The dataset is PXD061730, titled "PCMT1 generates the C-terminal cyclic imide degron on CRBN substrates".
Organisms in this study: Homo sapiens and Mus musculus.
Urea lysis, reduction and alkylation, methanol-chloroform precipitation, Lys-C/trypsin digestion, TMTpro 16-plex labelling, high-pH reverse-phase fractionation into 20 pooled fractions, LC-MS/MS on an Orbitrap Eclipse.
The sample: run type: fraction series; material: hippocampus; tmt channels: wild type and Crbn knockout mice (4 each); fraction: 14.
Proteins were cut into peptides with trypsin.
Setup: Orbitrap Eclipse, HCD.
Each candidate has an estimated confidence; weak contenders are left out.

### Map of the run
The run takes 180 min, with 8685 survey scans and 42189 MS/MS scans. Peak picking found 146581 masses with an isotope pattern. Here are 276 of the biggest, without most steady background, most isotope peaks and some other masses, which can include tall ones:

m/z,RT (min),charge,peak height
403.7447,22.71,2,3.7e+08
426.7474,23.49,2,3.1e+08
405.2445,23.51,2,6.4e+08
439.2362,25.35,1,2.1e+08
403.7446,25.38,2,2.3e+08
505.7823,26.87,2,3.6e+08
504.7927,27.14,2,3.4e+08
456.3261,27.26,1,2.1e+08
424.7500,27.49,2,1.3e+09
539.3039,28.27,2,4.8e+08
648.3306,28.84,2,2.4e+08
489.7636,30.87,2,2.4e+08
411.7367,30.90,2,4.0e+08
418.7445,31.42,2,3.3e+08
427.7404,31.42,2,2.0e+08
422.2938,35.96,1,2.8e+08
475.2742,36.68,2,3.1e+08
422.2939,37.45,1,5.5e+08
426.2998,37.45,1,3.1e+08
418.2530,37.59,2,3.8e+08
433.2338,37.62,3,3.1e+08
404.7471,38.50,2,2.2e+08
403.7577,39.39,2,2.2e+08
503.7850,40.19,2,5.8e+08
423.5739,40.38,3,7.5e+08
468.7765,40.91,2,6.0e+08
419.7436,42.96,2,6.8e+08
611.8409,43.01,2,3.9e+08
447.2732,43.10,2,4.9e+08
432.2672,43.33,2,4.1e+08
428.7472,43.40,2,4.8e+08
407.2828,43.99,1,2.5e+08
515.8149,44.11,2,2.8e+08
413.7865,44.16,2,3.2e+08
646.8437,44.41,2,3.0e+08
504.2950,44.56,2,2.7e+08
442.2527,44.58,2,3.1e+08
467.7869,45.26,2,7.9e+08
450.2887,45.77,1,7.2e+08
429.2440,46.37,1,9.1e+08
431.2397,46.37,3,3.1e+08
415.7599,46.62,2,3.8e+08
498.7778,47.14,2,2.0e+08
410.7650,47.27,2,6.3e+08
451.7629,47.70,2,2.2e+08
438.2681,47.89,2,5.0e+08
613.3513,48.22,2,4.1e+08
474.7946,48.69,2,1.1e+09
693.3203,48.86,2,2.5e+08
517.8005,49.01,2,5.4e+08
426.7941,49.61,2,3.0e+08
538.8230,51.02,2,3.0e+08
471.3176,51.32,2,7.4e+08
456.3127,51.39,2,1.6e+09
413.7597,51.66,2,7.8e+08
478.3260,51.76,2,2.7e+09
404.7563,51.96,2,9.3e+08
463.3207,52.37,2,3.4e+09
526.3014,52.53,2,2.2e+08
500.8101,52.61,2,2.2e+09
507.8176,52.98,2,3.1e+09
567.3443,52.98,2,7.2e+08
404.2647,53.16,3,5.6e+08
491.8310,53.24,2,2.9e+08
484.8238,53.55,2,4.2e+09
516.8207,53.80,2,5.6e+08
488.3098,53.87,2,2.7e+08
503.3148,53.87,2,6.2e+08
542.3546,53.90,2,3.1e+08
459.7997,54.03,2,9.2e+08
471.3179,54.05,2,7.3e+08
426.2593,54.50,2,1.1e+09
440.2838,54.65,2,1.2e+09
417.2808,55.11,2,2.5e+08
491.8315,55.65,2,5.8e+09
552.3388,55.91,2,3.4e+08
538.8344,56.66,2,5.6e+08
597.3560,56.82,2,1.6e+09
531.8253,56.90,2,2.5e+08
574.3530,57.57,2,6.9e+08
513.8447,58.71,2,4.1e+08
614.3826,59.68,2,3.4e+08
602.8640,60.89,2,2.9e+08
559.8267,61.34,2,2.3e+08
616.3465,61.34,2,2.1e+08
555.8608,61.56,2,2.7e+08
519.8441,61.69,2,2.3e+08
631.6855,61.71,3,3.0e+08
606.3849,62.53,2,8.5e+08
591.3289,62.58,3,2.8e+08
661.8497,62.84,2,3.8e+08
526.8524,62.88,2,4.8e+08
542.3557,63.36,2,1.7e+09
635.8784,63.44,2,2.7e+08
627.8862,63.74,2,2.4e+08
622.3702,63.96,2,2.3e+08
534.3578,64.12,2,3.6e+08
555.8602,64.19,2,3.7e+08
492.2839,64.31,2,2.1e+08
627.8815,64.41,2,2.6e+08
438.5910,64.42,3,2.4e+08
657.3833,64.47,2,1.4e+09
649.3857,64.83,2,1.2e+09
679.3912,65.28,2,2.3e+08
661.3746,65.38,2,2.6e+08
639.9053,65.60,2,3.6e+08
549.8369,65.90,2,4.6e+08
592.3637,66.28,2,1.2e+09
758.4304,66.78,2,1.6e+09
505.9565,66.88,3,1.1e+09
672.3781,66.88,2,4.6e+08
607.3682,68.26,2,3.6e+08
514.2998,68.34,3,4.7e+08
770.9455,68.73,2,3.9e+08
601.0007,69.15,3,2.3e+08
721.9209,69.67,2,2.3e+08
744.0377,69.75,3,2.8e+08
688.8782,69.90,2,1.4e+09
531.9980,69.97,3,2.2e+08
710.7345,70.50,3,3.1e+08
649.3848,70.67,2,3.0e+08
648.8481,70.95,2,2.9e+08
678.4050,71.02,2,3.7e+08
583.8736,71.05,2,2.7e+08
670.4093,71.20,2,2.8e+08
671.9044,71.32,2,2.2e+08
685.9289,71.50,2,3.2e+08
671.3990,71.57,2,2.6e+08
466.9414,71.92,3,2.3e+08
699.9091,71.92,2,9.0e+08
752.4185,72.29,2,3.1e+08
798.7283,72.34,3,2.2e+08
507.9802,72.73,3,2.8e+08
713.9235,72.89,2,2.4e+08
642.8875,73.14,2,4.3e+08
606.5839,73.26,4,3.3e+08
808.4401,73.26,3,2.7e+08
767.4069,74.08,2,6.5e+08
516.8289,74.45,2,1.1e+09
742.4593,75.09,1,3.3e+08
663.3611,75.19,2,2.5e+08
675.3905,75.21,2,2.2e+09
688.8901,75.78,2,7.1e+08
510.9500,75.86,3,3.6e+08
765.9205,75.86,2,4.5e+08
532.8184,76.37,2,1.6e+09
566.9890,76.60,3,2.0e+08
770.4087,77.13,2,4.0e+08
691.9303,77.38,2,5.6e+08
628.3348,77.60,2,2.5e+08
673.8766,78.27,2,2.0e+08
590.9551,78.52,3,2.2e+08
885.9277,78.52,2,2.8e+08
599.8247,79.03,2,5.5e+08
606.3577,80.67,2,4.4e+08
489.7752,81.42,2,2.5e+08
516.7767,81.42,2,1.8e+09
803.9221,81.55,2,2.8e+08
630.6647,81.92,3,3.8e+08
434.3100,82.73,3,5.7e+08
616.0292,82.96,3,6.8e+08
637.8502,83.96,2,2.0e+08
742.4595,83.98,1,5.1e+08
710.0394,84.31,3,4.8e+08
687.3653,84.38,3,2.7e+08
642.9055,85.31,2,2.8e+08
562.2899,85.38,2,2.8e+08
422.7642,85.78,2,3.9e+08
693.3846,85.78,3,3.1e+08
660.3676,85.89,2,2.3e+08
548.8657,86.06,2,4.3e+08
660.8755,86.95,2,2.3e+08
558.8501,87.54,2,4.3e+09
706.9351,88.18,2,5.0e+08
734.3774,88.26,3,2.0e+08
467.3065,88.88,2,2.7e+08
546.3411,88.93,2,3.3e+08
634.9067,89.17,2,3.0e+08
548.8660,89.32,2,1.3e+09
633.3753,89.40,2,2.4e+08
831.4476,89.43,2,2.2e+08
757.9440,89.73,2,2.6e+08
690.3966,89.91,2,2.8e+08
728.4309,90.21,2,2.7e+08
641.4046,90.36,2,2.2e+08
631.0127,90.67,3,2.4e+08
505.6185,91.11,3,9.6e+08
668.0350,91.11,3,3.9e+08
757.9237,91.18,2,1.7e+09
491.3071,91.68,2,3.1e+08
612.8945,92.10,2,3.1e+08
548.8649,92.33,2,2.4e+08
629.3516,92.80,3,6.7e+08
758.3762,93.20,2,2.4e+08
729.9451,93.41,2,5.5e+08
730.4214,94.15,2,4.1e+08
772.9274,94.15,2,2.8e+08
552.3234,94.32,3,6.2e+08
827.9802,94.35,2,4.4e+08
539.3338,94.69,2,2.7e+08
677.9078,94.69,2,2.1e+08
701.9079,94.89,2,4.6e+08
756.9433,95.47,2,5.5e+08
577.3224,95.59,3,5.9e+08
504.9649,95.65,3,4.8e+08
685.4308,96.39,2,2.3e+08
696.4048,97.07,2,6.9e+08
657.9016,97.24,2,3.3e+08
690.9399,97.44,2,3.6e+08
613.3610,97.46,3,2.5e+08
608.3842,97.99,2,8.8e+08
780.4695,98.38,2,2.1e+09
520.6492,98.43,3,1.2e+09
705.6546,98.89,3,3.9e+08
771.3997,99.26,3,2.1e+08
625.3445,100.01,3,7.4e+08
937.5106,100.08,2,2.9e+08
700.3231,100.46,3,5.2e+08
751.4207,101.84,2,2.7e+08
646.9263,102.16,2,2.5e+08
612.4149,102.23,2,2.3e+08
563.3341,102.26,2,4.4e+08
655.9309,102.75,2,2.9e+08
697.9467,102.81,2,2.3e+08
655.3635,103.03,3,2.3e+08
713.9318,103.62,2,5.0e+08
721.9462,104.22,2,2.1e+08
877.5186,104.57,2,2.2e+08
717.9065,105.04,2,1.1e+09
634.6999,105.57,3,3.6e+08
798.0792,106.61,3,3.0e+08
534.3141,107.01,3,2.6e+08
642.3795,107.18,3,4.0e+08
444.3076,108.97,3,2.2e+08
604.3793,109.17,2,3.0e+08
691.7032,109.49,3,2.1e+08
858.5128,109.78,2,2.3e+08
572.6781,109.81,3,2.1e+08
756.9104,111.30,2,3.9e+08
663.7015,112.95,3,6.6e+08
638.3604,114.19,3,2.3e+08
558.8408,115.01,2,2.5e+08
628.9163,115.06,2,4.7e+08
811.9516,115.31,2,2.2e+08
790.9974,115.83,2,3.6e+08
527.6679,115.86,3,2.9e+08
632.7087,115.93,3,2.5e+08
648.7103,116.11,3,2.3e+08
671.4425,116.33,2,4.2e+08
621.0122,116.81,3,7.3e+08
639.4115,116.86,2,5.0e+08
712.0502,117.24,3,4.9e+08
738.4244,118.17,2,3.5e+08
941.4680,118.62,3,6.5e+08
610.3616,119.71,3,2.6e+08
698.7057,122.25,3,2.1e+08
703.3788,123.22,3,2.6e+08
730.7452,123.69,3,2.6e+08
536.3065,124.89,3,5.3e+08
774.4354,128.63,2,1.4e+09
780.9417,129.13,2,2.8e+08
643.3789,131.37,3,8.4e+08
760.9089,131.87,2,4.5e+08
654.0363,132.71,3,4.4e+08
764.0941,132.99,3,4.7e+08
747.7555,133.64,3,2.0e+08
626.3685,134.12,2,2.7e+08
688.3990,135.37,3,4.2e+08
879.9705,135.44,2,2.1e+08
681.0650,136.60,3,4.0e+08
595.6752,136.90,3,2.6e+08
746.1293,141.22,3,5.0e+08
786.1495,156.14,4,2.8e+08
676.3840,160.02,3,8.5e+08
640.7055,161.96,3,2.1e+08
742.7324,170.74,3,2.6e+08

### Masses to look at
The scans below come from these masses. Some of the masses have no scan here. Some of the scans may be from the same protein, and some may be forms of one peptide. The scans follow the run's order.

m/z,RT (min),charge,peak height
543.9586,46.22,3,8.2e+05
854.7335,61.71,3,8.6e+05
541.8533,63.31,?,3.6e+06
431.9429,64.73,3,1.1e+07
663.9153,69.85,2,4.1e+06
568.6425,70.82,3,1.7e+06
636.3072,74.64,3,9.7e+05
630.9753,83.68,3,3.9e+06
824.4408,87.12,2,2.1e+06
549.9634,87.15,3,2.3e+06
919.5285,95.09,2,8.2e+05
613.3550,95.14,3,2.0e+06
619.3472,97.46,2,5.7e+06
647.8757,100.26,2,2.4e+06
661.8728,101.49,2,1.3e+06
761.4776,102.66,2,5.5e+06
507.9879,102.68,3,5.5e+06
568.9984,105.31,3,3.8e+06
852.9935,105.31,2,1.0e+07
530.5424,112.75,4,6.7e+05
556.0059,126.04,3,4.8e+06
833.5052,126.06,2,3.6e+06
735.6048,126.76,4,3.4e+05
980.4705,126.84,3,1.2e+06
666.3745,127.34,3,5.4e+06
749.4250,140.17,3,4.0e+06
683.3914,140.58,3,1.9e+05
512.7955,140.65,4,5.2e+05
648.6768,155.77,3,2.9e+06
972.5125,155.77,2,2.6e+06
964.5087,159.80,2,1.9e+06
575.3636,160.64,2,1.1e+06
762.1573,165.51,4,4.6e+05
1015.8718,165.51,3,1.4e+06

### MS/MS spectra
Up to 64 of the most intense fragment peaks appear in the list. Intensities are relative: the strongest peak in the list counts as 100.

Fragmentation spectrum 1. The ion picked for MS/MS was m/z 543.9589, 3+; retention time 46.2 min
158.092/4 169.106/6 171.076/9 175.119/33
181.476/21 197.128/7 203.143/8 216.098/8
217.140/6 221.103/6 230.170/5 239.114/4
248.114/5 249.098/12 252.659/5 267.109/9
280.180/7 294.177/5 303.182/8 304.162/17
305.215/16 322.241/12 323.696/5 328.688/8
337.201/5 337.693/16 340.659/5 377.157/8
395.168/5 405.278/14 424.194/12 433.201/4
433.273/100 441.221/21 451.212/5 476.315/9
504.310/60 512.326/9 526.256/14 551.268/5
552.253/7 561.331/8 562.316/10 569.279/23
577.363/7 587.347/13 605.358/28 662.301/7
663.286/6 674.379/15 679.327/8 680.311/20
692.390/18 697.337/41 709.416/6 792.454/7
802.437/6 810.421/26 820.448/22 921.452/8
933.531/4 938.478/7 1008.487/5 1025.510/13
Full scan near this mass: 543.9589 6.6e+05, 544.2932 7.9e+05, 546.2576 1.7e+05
Top hit: (tmtpro)-QATSQIQQHER
Estimated confidence: 99%
Alternative assignments: none close
Marked peaks:
175.119: y1
304.162: y2
441.221: y3
569.279: y4
697.337: y5
810.421: y6
938.478: y7
1025.510: y8
433.273: b1
504.310: b2
605.358: b3
692.390: b4
820.448: b5
933.531: b6
158.092: y1-17
424.194: y3-17
551.268: y4-18
552.253: y4-17
679.327: y5-18
680.311: y5-17
340.659: y5-17(2+)
921.452: y7-17
1008.487: y8-17
587.347: b3-18
674.379: b4-18
802.437: b5-18
405.278: a1
476.315: a2
577.363: a3
792.454: a5
216.098: int(SQ)
239.114: int(HE-28)
249.098: int(HE-18)
267.109: int(HE)
377.157: int(QHE-18)
395.168: int(QHE)
305.215: intact tag

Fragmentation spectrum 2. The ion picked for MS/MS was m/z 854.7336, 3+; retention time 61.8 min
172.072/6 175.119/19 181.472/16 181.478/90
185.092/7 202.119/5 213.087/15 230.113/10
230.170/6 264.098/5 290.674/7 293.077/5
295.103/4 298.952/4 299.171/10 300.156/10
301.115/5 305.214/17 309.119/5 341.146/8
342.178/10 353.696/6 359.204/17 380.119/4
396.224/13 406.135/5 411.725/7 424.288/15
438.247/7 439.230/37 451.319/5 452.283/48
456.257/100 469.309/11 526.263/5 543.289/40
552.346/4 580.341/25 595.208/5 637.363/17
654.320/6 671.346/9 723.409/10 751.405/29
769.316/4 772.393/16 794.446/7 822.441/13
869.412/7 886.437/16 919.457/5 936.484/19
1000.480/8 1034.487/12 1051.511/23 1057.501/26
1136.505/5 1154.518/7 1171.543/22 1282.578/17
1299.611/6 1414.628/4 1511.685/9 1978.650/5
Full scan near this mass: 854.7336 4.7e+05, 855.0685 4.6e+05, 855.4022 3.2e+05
Top hit: (tmtpro)-FQGNANDPDQNGNNTQSPPSR
Estimated confidence: 99%
Alternative assignments: none close
Marked peaks:
175.119: y1
359.204: y3
456.257: y4
543.289: y5
671.346: y6
772.393: y7
886.437: y8
1000.480: y9
1057.501: y10
1171.543: y11
1299.611: y12
1414.628: y13
1511.685: y14
452.283: b1
580.341: b2
637.363: b3
751.405: b4
822.441: b5
936.484: b6
1051.511: b7
342.178: y3-17
438.247: y4-18
439.230: y4-17
526.263: y5-17
654.320: y6-17
869.412: y8-17
1154.518: y11-17
1282.578: y12-17
919.457: b6-17
1034.487: b7-17
424.288: a1
552.346: a2
723.409: a4
794.446: a5
172.072: int(GN)
185.092: int(SP)
202.119: int(TQ-28)
213.087: int(DP)
230.113: int(TQ)
301.115: int(AND)
341.146: int(PDQ)
305.214: intact tag

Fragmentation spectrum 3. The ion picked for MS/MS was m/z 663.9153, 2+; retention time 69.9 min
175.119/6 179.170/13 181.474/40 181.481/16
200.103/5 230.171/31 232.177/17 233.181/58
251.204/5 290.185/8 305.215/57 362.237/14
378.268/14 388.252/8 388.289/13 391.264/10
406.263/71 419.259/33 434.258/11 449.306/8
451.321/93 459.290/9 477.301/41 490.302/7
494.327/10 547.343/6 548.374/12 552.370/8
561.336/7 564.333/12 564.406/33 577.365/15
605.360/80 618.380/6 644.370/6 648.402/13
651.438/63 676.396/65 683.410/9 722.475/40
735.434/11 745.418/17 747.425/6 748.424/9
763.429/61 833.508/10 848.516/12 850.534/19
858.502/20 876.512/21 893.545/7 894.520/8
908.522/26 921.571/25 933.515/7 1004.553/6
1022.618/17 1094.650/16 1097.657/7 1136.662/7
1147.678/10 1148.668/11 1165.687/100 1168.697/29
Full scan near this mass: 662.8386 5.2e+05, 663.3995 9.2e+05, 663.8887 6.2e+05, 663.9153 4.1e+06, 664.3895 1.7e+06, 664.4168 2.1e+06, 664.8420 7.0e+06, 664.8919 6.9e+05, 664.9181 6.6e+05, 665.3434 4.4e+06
Top hit: (tmtpro)-TAQASLK(tmtpro)
Estimated confidence: 99%
Alternative assignments: none close
Marked peaks:
451.321: y1
564.406: y2
651.438: y3
722.475: y4
850.534: y5
921.571: y6
406.263: b1
477.301: b2
605.360: b3
676.396: b4
763.429: b5
876.512: b6
833.508: y5-17
459.290: b2-18
745.418: b5-18
858.502: b6-18
378.268: a1
449.306: a2
577.365: a3
648.402: a4
735.434: a5
848.516: a6
200.103: int(AQ)
305.215: intact tag

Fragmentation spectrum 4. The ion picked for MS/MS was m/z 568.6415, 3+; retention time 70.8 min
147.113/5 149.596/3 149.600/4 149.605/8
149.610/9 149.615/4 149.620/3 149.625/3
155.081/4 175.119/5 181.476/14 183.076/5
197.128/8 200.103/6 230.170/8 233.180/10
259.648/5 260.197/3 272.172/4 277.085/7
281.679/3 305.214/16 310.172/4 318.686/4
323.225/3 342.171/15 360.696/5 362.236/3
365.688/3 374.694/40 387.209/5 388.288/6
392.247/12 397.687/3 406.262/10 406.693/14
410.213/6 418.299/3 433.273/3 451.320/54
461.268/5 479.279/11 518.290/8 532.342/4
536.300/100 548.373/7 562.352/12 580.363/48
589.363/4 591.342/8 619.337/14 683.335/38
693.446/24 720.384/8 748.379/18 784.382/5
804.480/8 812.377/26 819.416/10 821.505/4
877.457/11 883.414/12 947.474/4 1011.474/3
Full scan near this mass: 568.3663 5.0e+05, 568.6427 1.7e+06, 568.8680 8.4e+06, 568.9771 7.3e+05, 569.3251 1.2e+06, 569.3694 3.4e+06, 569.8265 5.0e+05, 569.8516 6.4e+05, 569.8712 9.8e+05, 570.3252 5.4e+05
Top hit: (tmtpro)-SSGM(ox)EAQLEK(tmtpro)
Estimated confidence: 99%
Alternative assignments: none close
Marked peaks:
451.320: y1
580.363: y2
693.446: y3
821.505: y4
392.247: b1
479.279: b2
536.300: b3
683.335: b4
812.377: b5
883.414: b6
1011.474: b7
562.352: y2-18
281.679: y2-18(2+)
804.480: y4-17
461.268: b2-18
518.290: b3-18
619.337: b4-64
748.379: b5-64
819.416: b6-64
947.474: b7-64
784.382: a5
200.103: int(AQ)
277.085: int(M(ox)E)
305.214: intact tag

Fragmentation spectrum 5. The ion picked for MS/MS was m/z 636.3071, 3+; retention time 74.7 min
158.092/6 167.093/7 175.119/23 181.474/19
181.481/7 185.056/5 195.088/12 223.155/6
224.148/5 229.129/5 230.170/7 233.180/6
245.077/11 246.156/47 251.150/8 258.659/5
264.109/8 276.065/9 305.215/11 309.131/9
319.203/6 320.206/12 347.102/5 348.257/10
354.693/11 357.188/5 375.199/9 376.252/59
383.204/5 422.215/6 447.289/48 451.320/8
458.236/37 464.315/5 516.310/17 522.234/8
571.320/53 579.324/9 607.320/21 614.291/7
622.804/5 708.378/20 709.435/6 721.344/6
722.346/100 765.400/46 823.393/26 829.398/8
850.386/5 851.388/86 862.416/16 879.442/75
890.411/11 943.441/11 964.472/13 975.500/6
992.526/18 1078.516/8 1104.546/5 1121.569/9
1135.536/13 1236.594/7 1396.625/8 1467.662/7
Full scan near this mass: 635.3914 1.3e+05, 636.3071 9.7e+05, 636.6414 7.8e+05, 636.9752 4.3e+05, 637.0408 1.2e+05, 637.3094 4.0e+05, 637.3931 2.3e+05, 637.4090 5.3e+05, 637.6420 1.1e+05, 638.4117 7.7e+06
Top hit: (tmtpro)-AAC(cam)DEINGHLM(ox)EAR
Estimated confidence: 99%
Alternative assignments: none close
Marked peaks:
175.119: y1
246.156: y2
375.199: y3
522.234: y4
829.398: y7
943.441: y8
376.252: b1
447.289: b2
607.320: b3
722.346: b4
851.388: b5
964.472: b6
1078.516: b7
1135.536: b8
158.092: y1-17
229.129: y2-17
357.188: y3-18
458.236: y4-64
571.320: y5-64
708.378: y6-64
765.400: y7-64
879.442: y8-64
992.526: y9-64
1121.569: y10-64
1236.594: y11-64
1396.625: y12-64
1467.662: y13-64
348.257: a1
579.324: a3
823.393: a5
167.093: int(GH-28)
195.088: int(GH)
223.155: int(HL-28)
245.077: int(DE)
251.150: int(HL)
276.065: int(C(cam)D)
309.131: int(NGH)
347.102: int(AC(cam)D)
422.215: int(INGH)
305.215: intact tag

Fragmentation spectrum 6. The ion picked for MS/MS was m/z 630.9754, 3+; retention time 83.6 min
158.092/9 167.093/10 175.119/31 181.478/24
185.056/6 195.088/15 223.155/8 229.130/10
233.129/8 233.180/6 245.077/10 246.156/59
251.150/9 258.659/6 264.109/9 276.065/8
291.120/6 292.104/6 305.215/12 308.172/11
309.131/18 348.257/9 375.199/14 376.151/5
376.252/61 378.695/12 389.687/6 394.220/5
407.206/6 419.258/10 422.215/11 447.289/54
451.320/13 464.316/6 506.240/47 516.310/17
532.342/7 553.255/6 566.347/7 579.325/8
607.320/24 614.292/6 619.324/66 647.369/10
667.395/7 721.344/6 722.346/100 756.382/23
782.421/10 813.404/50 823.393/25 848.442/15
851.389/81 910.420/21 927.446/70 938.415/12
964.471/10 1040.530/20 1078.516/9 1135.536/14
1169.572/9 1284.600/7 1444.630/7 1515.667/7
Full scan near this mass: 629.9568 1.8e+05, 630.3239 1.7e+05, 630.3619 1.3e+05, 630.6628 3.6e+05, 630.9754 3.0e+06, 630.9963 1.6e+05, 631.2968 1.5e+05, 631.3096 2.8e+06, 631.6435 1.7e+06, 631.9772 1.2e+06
Relative to scan 5, this peptide measures about 16.00 Da lighter. The peaks in common include that scan's b4, b5, b6, b7, b8, y1, y2 and y3. Shifted by that mass: scan 5's y4 to 506.240, y7 to 813.404, y8 to 927.446.
Top hit: (tmtpro)-AAC(cam)DEINGHLMEAR
Estimated confidence: 99%
Alternative assignments: none close
Marked peaks:
175.119: y1
246.156: y2
375.199: y3
506.240: y4
619.324: y5
756.382: y6
378.695: y6(2+)
813.404: y7
407.206: y7(2+)
927.446: y8
1040.530: y9
1169.572: y10
1284.600: y11
1444.630: y12
1515.667: y13
376.252: b1
447.289: b2
607.320: b3
722.346: b4
851.389: b5
964.471: b6
1078.516: b7
1135.536: b8
823.393: b12(2+)
158.092: y1-17
229.130: y2-17
910.420: y8-17
348.257: a1
579.325: a3
167.093: int(GH-28)
195.088: int(GH)
223.155: int(HL-28)
245.077: int(DE)
251.150: int(HL)
276.065: int(C(cam)D)
308.172: int(GHL)
309.131: int(NGH)
422.215: int(INGH)
305.215: intact tag

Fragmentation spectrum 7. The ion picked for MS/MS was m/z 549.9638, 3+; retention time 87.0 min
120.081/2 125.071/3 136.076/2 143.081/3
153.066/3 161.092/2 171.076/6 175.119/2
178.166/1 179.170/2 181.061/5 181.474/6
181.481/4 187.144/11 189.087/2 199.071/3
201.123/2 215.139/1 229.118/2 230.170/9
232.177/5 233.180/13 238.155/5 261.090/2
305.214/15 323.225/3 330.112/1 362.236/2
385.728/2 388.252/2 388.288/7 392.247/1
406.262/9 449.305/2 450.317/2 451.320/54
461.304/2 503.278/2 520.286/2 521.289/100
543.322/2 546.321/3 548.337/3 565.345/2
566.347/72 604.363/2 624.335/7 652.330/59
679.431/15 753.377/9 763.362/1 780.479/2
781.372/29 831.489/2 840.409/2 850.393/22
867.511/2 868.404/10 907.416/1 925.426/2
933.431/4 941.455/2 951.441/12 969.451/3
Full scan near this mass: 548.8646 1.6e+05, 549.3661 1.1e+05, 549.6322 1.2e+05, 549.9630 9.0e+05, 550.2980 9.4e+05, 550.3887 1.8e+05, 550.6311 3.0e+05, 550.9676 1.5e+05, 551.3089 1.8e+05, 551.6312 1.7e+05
Top hit: (tmtpro)-TDMESTLDK(tmtpro)
Estimated confidence: 99%
Alternative assignments: none close
Marked peaks:
451.320: y1
566.347: y2
679.431: y3
780.479: y4
867.511: y5
406.262: b1
521.289: b2
652.330: b3
781.372: b4
868.404: b5
969.451: b6
548.337: y2-18
503.278: b2-18
763.362: b4-18
850.393: b5-18
951.441: b6-18
624.335: a3
753.377: a4
840.409: a5
941.455: a6
161.092: int(ST-28)
171.076: int(ST-18)
187.144: int(TL-28)
189.087: int(ST)
201.123: int(LD-28)
215.139: int(TL)
229.118: int(LD)
261.090: int(ME)
305.214: intact tag

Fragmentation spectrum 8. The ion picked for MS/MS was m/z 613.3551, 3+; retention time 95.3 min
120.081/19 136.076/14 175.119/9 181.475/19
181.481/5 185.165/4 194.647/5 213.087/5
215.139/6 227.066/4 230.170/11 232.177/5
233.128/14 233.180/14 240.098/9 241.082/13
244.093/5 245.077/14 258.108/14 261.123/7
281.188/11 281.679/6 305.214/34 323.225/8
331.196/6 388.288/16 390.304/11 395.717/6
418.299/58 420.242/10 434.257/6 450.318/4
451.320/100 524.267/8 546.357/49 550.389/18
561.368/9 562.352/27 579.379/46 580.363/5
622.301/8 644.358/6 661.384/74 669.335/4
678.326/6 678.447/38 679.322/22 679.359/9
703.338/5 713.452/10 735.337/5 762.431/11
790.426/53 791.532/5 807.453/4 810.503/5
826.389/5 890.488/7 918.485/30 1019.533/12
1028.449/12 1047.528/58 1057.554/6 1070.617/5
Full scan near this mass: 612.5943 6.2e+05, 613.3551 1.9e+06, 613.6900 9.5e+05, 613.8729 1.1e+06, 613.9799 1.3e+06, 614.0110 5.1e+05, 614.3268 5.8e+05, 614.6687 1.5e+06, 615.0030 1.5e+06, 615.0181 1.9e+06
Top hit: (tmtpro)-LQDEQEIVQK(tmtpro)
Estimated confidence: 99%
Alternative assignments: none close
Marked peaks:
451.320: y1
579.379: y2
678.447: y3
791.532: y4
418.299: b1
546.357: b2
661.384: b3
790.426: b4
918.485: b5
1047.528: b6
561.368: y2-18
562.352: y2-17
281.679: y2-17(2+)
644.358: b3-17
390.304: a1
762.431: a4
890.488: a5
1019.533: a6
227.066: int(DE-18)
240.098: int(EQ-18)
244.093: int(QD)
245.077: int(DE)
258.108: int(EQ)
305.214: intact tag

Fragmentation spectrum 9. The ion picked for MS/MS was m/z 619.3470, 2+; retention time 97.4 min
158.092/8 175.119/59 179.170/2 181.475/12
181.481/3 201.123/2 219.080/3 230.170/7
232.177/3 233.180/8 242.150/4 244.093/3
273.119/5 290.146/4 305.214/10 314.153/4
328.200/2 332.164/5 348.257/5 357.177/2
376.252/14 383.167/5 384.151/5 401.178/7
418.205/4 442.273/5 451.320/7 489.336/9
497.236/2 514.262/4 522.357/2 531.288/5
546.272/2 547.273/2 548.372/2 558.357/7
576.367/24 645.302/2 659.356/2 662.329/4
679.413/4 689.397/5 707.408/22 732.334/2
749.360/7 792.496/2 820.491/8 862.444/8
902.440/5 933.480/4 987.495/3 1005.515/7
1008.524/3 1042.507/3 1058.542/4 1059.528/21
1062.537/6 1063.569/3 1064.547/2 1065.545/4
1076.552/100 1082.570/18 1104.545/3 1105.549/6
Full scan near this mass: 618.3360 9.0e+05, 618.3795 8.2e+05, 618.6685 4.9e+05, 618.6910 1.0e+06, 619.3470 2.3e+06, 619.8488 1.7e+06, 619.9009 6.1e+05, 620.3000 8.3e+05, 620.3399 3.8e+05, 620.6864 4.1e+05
Top hit: (tmtpro)-ALSMLQDR
Estimated confidence: 99%
Alternative assignments: none close
Marked peaks:
175.119: y1
290.146: y2
418.205: y3
531.288: y4
662.329: y5
749.360: y6
862.444: y7
376.252: b1
489.336: b2
576.367: b3
707.408: b4
820.491: b5
1063.569: b7
158.092: y1-17
273.119: y2-17
401.178: y3-17
514.262: y4-17
645.302: y5-17
732.334: y6-17
558.357: b3-18
689.397: b4-18
348.257: a1
548.372: a3
679.413: a4
792.496: a5
201.123: int(LS)
219.080: int(SM)
242.150: int(LQ)
244.093: int(QD)
314.153: int(LSM-18)
332.164: int(LSM)
357.177: int(LQD)
305.214: intact tag

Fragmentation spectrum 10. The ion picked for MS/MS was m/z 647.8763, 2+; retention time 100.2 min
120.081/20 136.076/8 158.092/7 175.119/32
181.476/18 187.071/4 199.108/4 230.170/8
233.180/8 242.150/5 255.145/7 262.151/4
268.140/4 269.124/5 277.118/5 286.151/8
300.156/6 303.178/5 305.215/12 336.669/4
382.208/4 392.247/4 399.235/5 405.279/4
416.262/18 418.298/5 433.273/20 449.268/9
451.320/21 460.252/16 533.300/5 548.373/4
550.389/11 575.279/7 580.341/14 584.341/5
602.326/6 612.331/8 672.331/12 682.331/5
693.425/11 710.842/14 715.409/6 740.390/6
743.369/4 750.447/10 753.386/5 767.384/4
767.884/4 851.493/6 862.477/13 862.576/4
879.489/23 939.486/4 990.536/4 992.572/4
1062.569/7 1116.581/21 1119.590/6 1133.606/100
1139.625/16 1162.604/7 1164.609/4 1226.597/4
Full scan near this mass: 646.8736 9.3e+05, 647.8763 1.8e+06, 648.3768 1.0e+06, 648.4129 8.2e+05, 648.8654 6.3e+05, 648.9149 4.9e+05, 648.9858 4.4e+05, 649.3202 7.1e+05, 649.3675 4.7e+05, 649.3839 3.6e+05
Top hit: (tmtpro)-QFLGELQR
Estimated confidence: 99%
Alternative assignments: none close
Marked peaks:
175.119: y1
303.178: y2
416.262: y3
602.326: y5
715.409: y6
862.477: y7
433.273: b1
580.341: b2
693.425: b3
750.447: b4
879.489: b5
992.572: b6
158.092: y1-17
286.151: y2-17
399.235: y3-17
405.279: a1
851.493: a5
300.156: int(LGE)
120.081: immonium F
305.215: intact tag

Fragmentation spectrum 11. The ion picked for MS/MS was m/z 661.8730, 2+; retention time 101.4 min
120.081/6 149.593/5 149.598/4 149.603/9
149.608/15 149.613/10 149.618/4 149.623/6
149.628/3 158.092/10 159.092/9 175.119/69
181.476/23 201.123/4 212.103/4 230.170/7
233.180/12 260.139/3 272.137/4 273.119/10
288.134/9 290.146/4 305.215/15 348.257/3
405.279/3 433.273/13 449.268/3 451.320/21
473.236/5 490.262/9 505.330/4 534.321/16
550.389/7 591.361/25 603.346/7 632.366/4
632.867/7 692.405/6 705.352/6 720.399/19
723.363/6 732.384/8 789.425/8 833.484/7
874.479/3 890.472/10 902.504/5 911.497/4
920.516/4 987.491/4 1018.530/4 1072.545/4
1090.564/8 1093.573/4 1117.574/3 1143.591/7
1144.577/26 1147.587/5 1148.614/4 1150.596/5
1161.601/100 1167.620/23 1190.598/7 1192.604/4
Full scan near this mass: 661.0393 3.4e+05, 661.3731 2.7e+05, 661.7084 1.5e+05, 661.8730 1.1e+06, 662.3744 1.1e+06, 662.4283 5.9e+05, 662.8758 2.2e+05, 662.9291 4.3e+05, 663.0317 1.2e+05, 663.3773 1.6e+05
Top hit: (tmtpro)-QTWISLDR
Estimated confidence: 99%
Alternative assignments: none close
Marked peaks:
175.119: y1
290.146: y2
490.262: y4
603.346: y5
789.425: y6
890.472: y7
433.273: b1
534.321: b2
720.399: b3
833.484: b4
920.516: b5
158.092: y1-17
272.137: y2-18
273.119: y2-17
473.236: y4-17
902.504: b5-18
405.279: a1
692.405: a3
159.092: immonium W
305.215: intact tag

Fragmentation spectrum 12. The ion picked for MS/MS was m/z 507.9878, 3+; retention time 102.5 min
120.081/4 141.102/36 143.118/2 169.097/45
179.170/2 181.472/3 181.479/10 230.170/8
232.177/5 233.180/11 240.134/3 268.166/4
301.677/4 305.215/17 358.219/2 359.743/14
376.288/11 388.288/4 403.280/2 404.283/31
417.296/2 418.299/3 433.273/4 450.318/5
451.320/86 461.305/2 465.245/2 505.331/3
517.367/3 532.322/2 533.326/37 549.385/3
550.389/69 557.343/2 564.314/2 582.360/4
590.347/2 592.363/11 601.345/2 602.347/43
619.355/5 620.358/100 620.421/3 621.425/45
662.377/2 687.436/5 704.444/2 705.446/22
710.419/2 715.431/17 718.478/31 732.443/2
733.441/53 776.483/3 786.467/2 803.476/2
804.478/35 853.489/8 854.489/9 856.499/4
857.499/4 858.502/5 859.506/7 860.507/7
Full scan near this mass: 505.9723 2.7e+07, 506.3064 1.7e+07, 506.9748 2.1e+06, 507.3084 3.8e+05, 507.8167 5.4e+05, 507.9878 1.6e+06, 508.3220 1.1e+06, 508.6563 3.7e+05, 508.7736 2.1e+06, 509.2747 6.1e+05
Top hit: (tmtpro)-VESLAPAVK(tmtpro)
Estimated confidence: 99%
Alternative assignments: none close
Marked peaks:
451.320: y1
550.389: y2
621.425: y3
718.478: y4
359.743: y4(2+)
404.283: b1
533.326: b2
620.358: b3
733.441: b4
804.478: b5
602.347: b3-18
715.431: b4-18
786.467: b5-18
376.288: a1
505.331: a2
592.363: a3
705.446: a4
776.483: a5
141.102: int(AP-28)
169.097: int(AP)
240.134: int(APA)
268.166: int(PAV)
305.215: intact tag

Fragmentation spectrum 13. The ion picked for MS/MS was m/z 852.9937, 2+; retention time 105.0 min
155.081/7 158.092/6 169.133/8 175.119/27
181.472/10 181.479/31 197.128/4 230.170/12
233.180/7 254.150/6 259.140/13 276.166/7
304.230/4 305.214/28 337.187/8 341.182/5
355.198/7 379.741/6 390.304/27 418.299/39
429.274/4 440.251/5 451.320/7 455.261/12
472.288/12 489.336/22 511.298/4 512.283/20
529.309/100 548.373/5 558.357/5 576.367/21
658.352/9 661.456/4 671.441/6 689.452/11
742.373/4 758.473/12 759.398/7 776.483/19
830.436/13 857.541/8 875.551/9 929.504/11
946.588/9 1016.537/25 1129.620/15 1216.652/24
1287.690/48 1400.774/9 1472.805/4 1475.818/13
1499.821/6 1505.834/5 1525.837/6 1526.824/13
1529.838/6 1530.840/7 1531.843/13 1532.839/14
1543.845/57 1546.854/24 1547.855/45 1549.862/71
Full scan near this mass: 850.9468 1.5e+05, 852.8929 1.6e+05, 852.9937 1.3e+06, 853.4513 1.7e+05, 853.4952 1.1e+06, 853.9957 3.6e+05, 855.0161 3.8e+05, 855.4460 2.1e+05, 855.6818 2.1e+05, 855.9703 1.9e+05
Top hit: (tmtpro)-LASISVATEGPVTR
Estimated confidence: 99%
Alternative assignments: none close
Marked peaks:
175.119: y1
276.166: y2
472.288: y4
529.309: y5
658.352: y6
759.398: y7
830.436: y8
929.504: y9
1016.537: y10
1129.620: y11
1216.652: y12
1287.690: y13
418.299: b1
489.336: b2
576.367: b3
689.452: b4
776.483: b5
875.551: b6
946.588: b7
158.092: y1-17
259.140: y2-17
455.261: y4-17
511.298: y5-18
512.283: y5-17
742.373: y7-17
558.357: b3-18
671.441: b4-18
758.473: b5-18
857.541: b6-18
390.304: a1
548.373: a3
661.456: a4
155.081: int(GP)
169.133: int(PV-28)
197.128: int(PV)
254.150: int(GPV)
355.198: int(GPVT)
305.214: intact tag

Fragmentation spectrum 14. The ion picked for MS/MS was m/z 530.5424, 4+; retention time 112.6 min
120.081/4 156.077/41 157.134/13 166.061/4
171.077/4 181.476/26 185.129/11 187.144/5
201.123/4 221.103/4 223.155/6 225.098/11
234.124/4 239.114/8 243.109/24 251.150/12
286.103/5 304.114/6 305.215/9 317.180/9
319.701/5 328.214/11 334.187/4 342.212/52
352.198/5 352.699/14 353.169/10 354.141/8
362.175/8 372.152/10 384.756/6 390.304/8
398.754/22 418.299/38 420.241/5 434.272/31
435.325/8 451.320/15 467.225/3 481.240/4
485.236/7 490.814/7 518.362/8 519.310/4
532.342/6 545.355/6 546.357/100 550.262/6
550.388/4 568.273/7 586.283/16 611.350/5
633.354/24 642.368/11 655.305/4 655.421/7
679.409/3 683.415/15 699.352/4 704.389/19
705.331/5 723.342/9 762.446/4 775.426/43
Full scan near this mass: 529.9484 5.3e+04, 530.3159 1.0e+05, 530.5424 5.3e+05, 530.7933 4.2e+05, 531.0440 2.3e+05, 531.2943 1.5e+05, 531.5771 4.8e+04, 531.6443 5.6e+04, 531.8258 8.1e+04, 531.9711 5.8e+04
Top hit: (tmtpro)-LQHLALSTDIHTIESH
Estimated confidence: 99%
Alternative assignments: none close
Marked peaks:
156.077: y1
243.109: y2
372.152: y3
485.236: y4
586.283: y5
723.342: y6
362.175: y6(2+)
418.299: b1
546.357: b2
683.415: b3
342.212: b3(2+)
398.754: b4(2+)
434.272: b5(2+)
490.814: b6(2+)
642.368: b9(2+)
225.098: y2-18
354.141: y3-18
467.225: y4-18
568.273: y5-18
705.331: y6-18
353.169: y6-18(2+)
390.304: a1
518.362: a2
655.421: a3
157.134: int(LA-28)
185.129: int(LA)
201.123: int(LS)
221.103: int(HT-18)
223.155: int(HL-28)
239.114: int(HT)
251.150: int(HL)
286.103: int(STD-18)
304.114: int(STD)
334.187: int(IHT-18)
352.198: int(IHT)
481.240: int(HTIE)
305.215: intact tag

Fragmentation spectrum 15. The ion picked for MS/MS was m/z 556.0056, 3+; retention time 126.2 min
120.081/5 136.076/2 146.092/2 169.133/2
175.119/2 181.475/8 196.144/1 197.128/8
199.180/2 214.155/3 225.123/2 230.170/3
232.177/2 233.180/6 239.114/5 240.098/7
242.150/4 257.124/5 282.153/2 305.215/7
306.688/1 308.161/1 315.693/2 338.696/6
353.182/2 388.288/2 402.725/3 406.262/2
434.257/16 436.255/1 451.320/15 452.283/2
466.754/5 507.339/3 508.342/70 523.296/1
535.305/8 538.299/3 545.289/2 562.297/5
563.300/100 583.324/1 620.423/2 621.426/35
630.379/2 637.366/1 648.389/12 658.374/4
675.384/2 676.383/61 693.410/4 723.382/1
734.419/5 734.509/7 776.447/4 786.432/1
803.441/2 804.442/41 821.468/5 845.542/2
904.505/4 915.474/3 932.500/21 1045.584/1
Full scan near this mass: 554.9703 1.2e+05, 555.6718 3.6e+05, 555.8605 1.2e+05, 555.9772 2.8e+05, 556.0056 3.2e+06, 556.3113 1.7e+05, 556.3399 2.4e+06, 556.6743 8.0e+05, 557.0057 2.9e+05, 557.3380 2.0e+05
Top hit: (tmtpro)-EEIQQLLGK(tmtpro)
Estimated confidence: 99%
Alternative assignments: none close
Marked peaks:
451.320: y1
508.342: y2
621.426: y3
734.509: y4
434.257: b1
563.300: b2
676.383: b3
804.442: b4
932.500: b5
1045.584: b6
845.542: y5-17
545.289: b2-18
658.374: b3-18
786.432: b4-18
915.474: b5-17
406.262: a1
535.305: a2
648.389: a3
776.447: a4
904.505: a5
214.155: int(IQ-28)
242.150: int(IQ)
257.124: int(QQ)
305.215: intact tag

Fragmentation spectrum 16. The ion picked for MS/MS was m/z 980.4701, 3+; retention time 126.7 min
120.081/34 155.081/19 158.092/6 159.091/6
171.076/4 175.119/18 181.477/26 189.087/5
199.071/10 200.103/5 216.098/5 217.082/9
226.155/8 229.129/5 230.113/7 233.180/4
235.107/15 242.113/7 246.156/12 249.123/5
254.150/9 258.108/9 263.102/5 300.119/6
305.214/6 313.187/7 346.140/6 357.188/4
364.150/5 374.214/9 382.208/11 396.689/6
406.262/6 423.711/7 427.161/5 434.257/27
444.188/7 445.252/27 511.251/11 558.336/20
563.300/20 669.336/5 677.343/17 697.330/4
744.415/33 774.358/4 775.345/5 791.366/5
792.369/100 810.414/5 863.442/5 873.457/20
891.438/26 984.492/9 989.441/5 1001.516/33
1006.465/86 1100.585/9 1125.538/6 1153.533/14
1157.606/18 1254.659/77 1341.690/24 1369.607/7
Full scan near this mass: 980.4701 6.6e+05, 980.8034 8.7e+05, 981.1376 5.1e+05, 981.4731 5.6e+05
Top hit: (tmtpro)-EENDVDFTDTQSPGVQEWLAQAR
Estimated confidence: 99%
Alternative assignments: none close
Marked peaks:
175.119: y1
246.156: y2
374.214: y3
445.252: y4
558.336: y5
744.415: y6
873.457: y7
1001.516: y8
1100.585: y9
1157.606: y10
1254.659: y11
1341.690: y12
434.257: b1
563.300: b2
677.343: b3
792.369: b4
891.438: b5
1006.465: b6
1153.533: b7
1369.607: b9
158.092: y1-17
229.129: y2-17
357.188: y3-17
984.492: y8-17
774.358: b4-18
775.345: b4-17
989.441: b6-17
406.262: a1
863.442: a5
1125.538: a7
155.081: int(PG)
189.087: int(TD-28)
199.071: int(TD-18)
200.103: int(AQ)
216.098: int(QS)
217.082: int(TD)
230.113: int(TQ)
235.107: int(DF-28)
242.113: int(SPG)
249.123: int(FT)
254.150: int(PGV)
258.108: int(QE)
263.102: int(DF)
313.187: int(LAQ)
346.140: int(DFT-18)
364.150: int(DFT)
382.208: int(PGVQ)
444.188: int(QEW)
511.251: int(PGVQE)
697.330: int(PGVQEW)
120.081: immonium F
159.091: immonium W
305.214: intact tag

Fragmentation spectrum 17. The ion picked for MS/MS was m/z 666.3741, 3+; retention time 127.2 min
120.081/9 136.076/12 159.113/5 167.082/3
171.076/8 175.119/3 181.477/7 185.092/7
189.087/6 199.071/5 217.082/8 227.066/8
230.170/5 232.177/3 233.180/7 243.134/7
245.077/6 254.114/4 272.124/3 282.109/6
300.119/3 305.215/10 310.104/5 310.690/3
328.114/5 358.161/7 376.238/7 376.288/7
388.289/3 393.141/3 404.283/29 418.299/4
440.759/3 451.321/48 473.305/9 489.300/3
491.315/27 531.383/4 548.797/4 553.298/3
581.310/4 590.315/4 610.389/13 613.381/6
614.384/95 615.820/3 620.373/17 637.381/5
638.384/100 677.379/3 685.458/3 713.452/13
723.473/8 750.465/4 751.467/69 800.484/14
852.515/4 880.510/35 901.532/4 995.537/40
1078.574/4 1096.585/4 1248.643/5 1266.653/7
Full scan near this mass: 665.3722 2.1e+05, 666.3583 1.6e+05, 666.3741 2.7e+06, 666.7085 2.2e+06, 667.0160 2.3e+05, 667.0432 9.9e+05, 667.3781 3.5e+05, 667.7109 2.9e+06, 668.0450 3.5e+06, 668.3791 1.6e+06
Top hit: (tmtpro)-VSFLEDTTSVYK(tmtpro)
Estimated confidence: 99%
Alternative assignments: none close
Marked peaks:
451.321: y1
614.384: y2
713.452: y3
800.484: y4
901.532: y5
404.283: b1
491.315: b2
638.384: b3
751.467: b4
880.510: b5
995.537: b6
1096.585: b7
473.305: b2-18
620.373: b3-18
1078.574: b7-18
1266.653: b9-18
376.288: a1
610.389: a3
723.473: a4
852.515: a5
171.076: int(TS-18)
189.087: int(TS)
199.071: int(DT-18)
217.082: int(DT)
227.066: int(ED-18)
243.134: int(LE)
245.077: int(ED)
358.161: int(LED)
120.081: immonium F
136.076: immonium Y
305.215: intact tag

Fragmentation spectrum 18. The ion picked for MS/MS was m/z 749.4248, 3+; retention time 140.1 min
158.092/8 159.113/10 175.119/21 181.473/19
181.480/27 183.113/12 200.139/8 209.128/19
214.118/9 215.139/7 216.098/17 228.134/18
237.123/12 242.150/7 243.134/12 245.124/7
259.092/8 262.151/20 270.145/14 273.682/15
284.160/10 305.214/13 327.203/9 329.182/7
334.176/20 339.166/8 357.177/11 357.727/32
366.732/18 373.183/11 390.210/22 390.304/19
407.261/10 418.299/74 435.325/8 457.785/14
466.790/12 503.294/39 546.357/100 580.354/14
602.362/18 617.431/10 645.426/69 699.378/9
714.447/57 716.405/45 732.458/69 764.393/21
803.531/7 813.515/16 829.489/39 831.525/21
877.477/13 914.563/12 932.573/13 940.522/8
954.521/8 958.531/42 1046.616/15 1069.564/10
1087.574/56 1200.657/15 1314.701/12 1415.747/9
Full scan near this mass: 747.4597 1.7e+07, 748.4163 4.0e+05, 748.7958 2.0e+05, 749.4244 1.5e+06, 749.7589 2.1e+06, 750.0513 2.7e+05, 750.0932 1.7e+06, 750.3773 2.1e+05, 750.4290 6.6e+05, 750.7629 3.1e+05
Top hit: (tmtpro)-IQVSVTNLEELNVIQSR
Estimated confidence: 99%
Alternative assignments: none close
Marked peaks:
175.119: y1
262.151: y2
390.210: y3
503.294: y4
602.362: y5
716.405: y6
829.489: y7
958.531: y8
1087.574: y9
1200.657: y10
1314.701: y11
1415.747: y12
418.299: b1
546.357: b2
645.426: b3
732.458: b4
831.525: b5
932.573: b6
1046.616: b7
158.092: y1-17
245.124: y2-17
373.183: y3-17
699.378: y6-17
940.522: y8-18
1069.564: y9-18
714.447: b4-18
813.515: b5-18
914.563: b6-18
390.304: a1
617.431: a3
803.531: a5
200.139: int(QV-28)
214.118: int(NV)
215.139: int(LE-28)
216.098: int(TN)
228.134: int(QV)
242.150: int(IQ)
243.134: int(LE)
259.092: int(EE)
327.203: int(LNV)
329.182: int(TNL)
339.166: int(NLE-18)
357.177: int(NLE)
305.214: intact tag

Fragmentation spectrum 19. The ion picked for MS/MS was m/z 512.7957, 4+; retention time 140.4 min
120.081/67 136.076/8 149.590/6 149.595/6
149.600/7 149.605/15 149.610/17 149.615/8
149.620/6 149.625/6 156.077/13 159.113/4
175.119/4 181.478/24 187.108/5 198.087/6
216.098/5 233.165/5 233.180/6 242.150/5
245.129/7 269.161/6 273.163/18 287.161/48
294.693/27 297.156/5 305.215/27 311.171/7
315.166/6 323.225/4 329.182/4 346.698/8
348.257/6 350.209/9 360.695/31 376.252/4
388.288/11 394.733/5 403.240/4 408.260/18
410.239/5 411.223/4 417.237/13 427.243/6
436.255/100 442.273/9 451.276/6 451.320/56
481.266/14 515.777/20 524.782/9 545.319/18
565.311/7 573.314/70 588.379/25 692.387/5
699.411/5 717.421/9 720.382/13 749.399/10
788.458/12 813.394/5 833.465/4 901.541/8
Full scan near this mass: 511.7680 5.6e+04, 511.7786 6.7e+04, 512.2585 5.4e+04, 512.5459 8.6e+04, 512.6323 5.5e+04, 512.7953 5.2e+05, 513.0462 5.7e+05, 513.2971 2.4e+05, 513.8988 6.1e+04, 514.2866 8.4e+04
Top hit: (tmtpro)-MHFLQSVLAEHK(tmtpro)
Estimated confidence: 99%
Alternative assignments: none close
Marked peaks:
451.320: y1
588.379: y2
294.693: y2(2+)
717.421: y3
788.458: y4
394.733: y4(2+)
901.541: y5
451.276: y5(2+)
436.255: b1
573.314: b2
287.161: b2(2+)
720.382: b3
360.695: b3(2+)
833.465: b4
417.237: b4(2+)
481.266: b5(2+)
524.782: b6(2+)
699.411: y3-18
350.209: y3-18(2+)
442.273: y5-18(2+)
515.777: b6-18(2+)
565.311: b7-18(2+)
408.260: a1
545.319: a2
692.387: a3
159.113: int(SV-28)
187.108: int(SV)
198.087: int(QS-18)
216.098: int(QS)
242.150: int(LQ)
297.156: int(QSV-18)
311.171: int(LQS-18)
315.166: int(QSV)
329.182: int(LQS)
120.081: immonium F
305.215: intact tag

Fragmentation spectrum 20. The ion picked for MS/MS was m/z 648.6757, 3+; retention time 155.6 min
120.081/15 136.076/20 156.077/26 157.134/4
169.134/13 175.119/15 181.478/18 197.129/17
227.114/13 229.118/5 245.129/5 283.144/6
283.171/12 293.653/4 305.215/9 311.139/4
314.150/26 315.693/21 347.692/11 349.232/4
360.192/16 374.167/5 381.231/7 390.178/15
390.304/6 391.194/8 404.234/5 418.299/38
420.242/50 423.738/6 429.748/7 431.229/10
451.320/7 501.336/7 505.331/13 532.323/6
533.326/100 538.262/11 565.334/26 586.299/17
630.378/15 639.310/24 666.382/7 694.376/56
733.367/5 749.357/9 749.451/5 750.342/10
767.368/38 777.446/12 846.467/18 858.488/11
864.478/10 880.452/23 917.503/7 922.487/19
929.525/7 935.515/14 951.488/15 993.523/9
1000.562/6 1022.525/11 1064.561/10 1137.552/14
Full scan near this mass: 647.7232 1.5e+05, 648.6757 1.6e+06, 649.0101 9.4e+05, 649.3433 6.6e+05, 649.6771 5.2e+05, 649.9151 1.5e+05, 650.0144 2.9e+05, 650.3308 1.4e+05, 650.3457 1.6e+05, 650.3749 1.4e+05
Top hit: (tmtpro)-LM(ox)ELDAAIQTFSER
Estimated confidence: 99%
Alternative assignments: none close
Marked peaks:
175.119: y1
391.194: y3
538.262: y4
639.310: y5
767.368: y6
880.452: y7
951.488: y8
1022.525: y9
1137.552: y10
418.299: b1
565.334: b2
694.376: b3
922.487: b5
993.523: b6
1064.561: b7
374.167: y3-17
749.357: y6-18
750.342: y6-17
501.336: b2-64
630.378: b3-64
858.488: b5-64
929.525: b6-64
1000.562: b7-64
390.304: a1
666.382: a3
120.081: immonium F
305.215: intact tag

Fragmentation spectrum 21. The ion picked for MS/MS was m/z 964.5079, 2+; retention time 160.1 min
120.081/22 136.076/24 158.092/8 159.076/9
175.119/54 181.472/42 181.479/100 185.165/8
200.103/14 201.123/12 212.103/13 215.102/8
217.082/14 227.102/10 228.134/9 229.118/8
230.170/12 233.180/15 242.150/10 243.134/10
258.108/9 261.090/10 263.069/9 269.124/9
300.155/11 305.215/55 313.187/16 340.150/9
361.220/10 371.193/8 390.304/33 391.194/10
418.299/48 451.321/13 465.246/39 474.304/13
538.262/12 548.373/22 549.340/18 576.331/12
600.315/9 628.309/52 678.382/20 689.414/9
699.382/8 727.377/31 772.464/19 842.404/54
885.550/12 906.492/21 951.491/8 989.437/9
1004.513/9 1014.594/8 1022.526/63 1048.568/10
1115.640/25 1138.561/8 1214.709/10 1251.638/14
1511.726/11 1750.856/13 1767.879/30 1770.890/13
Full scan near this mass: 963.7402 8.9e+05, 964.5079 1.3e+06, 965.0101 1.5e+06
Relative to scan 20, the neutral mass is about 16.00 Da lighter. Recurring here: scan 20's b1, y1, y3, y4, y8 and y9. Moved by the same mass: that scan's b2 to 549.340, b3 to 678.382, b5 to 906.492, b7 to 1048.568.
Top hit: (tmtpro)-LMELDAAIQTFSER
Estimated confidence: 99%
Alternative assignments: none close
Marked peaks:
175.119: y1
391.194: y3
538.262: y4
951.491: y8
1022.526: y9
418.299: b1
549.340: b2
678.382: b3
906.492: b5
1048.568: b7
158.092: y1-17
1004.513: y9-18
390.304: a1
258.108: int(DAA)
300.155: int(LDA)
313.187: int(AIQ)
371.193: int(LDAA)
120.081: immonium F
305.215: intact tag

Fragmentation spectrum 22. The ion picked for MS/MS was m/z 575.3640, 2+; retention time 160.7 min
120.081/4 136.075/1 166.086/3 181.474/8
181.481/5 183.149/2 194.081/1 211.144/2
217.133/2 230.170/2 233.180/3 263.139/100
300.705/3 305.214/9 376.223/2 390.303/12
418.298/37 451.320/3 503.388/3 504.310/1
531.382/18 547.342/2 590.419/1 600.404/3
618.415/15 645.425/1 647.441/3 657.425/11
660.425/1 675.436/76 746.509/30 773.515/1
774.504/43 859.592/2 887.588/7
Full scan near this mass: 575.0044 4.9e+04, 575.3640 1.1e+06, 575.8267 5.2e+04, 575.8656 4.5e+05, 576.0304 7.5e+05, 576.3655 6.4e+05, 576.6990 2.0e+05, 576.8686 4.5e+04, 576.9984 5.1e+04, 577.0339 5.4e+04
Top hit: (tmtpro)-LLSGVLPF
Estimated confidence: 99%
Alternative assignments: none close
Marked peaks:
166.086: y1
263.139: y2
376.223: y3
418.298: b1
531.382: b2
618.415: b3
675.436: b4
774.504: b5
887.588: b6
600.404: b3-18
657.425: b4-18
390.303: a1
503.388: a2
590.419: a3
647.441: a4
746.509: a5
859.592: a6
183.149: int(LP-28)
211.144: int(LP)
120.081: immonium F
305.214: intact tag

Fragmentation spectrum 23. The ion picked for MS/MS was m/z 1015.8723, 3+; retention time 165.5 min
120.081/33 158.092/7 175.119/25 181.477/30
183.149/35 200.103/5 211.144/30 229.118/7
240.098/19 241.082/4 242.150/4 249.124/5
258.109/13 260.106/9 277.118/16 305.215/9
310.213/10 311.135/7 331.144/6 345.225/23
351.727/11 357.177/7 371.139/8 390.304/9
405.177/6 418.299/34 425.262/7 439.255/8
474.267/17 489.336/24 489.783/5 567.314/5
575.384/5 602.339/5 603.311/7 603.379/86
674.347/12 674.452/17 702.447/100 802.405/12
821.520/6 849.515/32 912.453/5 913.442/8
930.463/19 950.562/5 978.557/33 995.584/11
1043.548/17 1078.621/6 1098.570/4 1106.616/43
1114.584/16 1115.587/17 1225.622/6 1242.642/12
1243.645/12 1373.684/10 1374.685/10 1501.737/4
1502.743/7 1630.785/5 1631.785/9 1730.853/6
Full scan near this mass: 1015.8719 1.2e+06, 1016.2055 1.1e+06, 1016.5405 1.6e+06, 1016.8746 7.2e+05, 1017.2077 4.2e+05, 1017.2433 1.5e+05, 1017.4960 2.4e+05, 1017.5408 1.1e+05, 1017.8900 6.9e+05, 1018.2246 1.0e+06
Top hit: (tmtpro)-LANVFEQPIVEQMQAIQQAEEGLR
Estimated confidence: 99%
Alternative assignments: none close
Marked peaks:
175.119: y1
345.225: y3
474.267: y4
603.311: y5
674.347: y6
802.405: y7
930.463: y8
1043.548: y9
1114.584: y10
1242.642: y11
1373.684: y12
1501.737: y13
1630.785: y14
418.299: b1
489.336: b2
603.379: b3
702.447: b4
849.515: b5
978.557: b6
1106.616: b7
158.092: y1-17
912.453: y8-18
913.442: y8-17
1225.622: y11-17
390.304: a1
575.384: a3
674.452: a4
821.520: a5
950.562: a6
1078.621: a7
183.149: int(PI-28)
200.103: int(QA)
211.144: int(PI)
229.118: int(VE)
240.098: int(EQ-18)
242.150: int(IQ)
249.124: int(FE-28)
258.109: int(EQ)
260.106: int(QM)
277.118: int(FE)
310.213: int(PIV)
331.144: int(MQA)
357.177: int(VEQ)
405.177: int(FEQ)
439.255: int(PIVE)
567.314: int(PIVEQ)
120.081: immonium F
305.215: intact tag
1115.587: y10 13C
1243.645: y11 13C
1374.685: y12 13C
1502.743: y13 13C
1631.785: y14 13C

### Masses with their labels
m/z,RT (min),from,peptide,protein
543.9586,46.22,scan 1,(tmtpro)-QATSQIQQHER,Syne1
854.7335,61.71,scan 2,(tmtpro)-FQGNANDPDQNGNNTQSPPSR,Cttnbp2
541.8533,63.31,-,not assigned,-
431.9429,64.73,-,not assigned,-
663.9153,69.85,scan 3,(tmtpro)-TAQASLK(tmtpro),Syne1 (or a close relative)
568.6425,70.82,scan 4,(tmtpro)-SSGM(ox)EAQLEK(tmtpro),Cttnbp2
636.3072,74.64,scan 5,(tmtpro)-AAC(cam)DEINGHLM(ox)EAR,Syne1
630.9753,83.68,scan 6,(tmtpro)-AAC(cam)DEINGHLMEAR,Syne1
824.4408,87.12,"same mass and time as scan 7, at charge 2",(tmtpro)-TDMESTLDK(tmtpro),Syne1
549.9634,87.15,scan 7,(tmtpro)-TDMESTLDK(tmtpro),Syne1
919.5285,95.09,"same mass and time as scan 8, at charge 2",(tmtpro)-LQDEQEIVQK(tmtpro),Syne1
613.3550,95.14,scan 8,(tmtpro)-LQDEQEIVQK(tmtpro),Syne1
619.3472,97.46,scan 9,(tmtpro)-ALSMLQDR,Syne1
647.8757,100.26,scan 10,(tmtpro)-QFLGELQR,Syne1
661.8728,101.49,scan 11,(tmtpro)-QTWISLDR,Syne1
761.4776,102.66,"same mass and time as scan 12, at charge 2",(tmtpro)-VESLAPAVK(tmtpro),Syne1
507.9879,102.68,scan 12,(tmtpro)-VESLAPAVK(tmtpro),Syne1
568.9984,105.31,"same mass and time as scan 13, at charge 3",(tmtpro)-LASISVATEGPVTR,Cttnbp2
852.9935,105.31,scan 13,(tmtpro)-LASISVATEGPVTR,Cttnbp2
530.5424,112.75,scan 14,(tmtpro)-LQHLALSTDIHTIESH,Syne1
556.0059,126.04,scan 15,(tmtpro)-EEIQQLLGK(tmtpro),Syne1
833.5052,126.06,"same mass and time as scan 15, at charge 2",(tmtpro)-EEIQQLLGK(tmtpro),Syne1
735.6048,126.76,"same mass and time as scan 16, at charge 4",(tmtpro)-EENDVDFTDTQSPGVQEWLAQAR,Syne1
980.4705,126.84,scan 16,(tmtpro)-EENDVDFTDTQSPGVQEWLAQAR,Syne1
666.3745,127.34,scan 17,(tmtpro)-VSFLEDTTSVYK(tmtpro),Syne1
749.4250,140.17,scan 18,(tmtpro)-IQVSVTNLEELNVIQSR,Syne1
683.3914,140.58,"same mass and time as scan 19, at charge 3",(tmtpro)-MHFLQSVLAEHK(tmtpro),Syne1
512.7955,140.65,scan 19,(tmtpro)-MHFLQSVLAEHK(tmtpro),Syne1
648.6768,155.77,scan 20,(tmtpro)-LM(ox)ELDAAIQTFSER,Syne1
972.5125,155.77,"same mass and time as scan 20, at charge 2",(tmtpro)-LM(ox)ELDAAIQTFSER,Syne1
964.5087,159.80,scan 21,(tmtpro)-LMELDAAIQTFSER,Syne1
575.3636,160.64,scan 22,(tmtpro)-LLSGVLPF,Syne1
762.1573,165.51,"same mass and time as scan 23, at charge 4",(tmtpro)-LANVFEQPIVEQMQAIQQAEEGLR,Syne1
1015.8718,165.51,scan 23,(tmtpro)-LANVFEQPIVEQMQAIQQAEEGLR,Syne1

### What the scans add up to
- Scans 1, 3, 5, 6, 7, 8, 9, 10, 11, 12, 14, 15, 16, 17, 18, 19, 20, 21, 22 and 23: 18 peptides of Nesprin-1 (Syne1, Q6ZWR6). These scans cover residues 21-30, 1755-1766, 1781-1788, 2167-2175, 2898-2906, 4334-4350, 4462-4472, 4496-4502, 4768-4779, 5273-5280, 5474-5487, 6207-6229, 6335-6342, 6514-6537, 6624-6632, 7112-7119, 7140-7153 and 8468-8483 of its 8799 residues. 1 of the peptides could also come from a close relative.
- Scans 2, 4 and 13: 3 peptides of Cortactin-binding protein 2 (Cttnbp2, B9EJA2). These scans cover residues 219-228, 289-302 and 449-469 of its 1648 residues.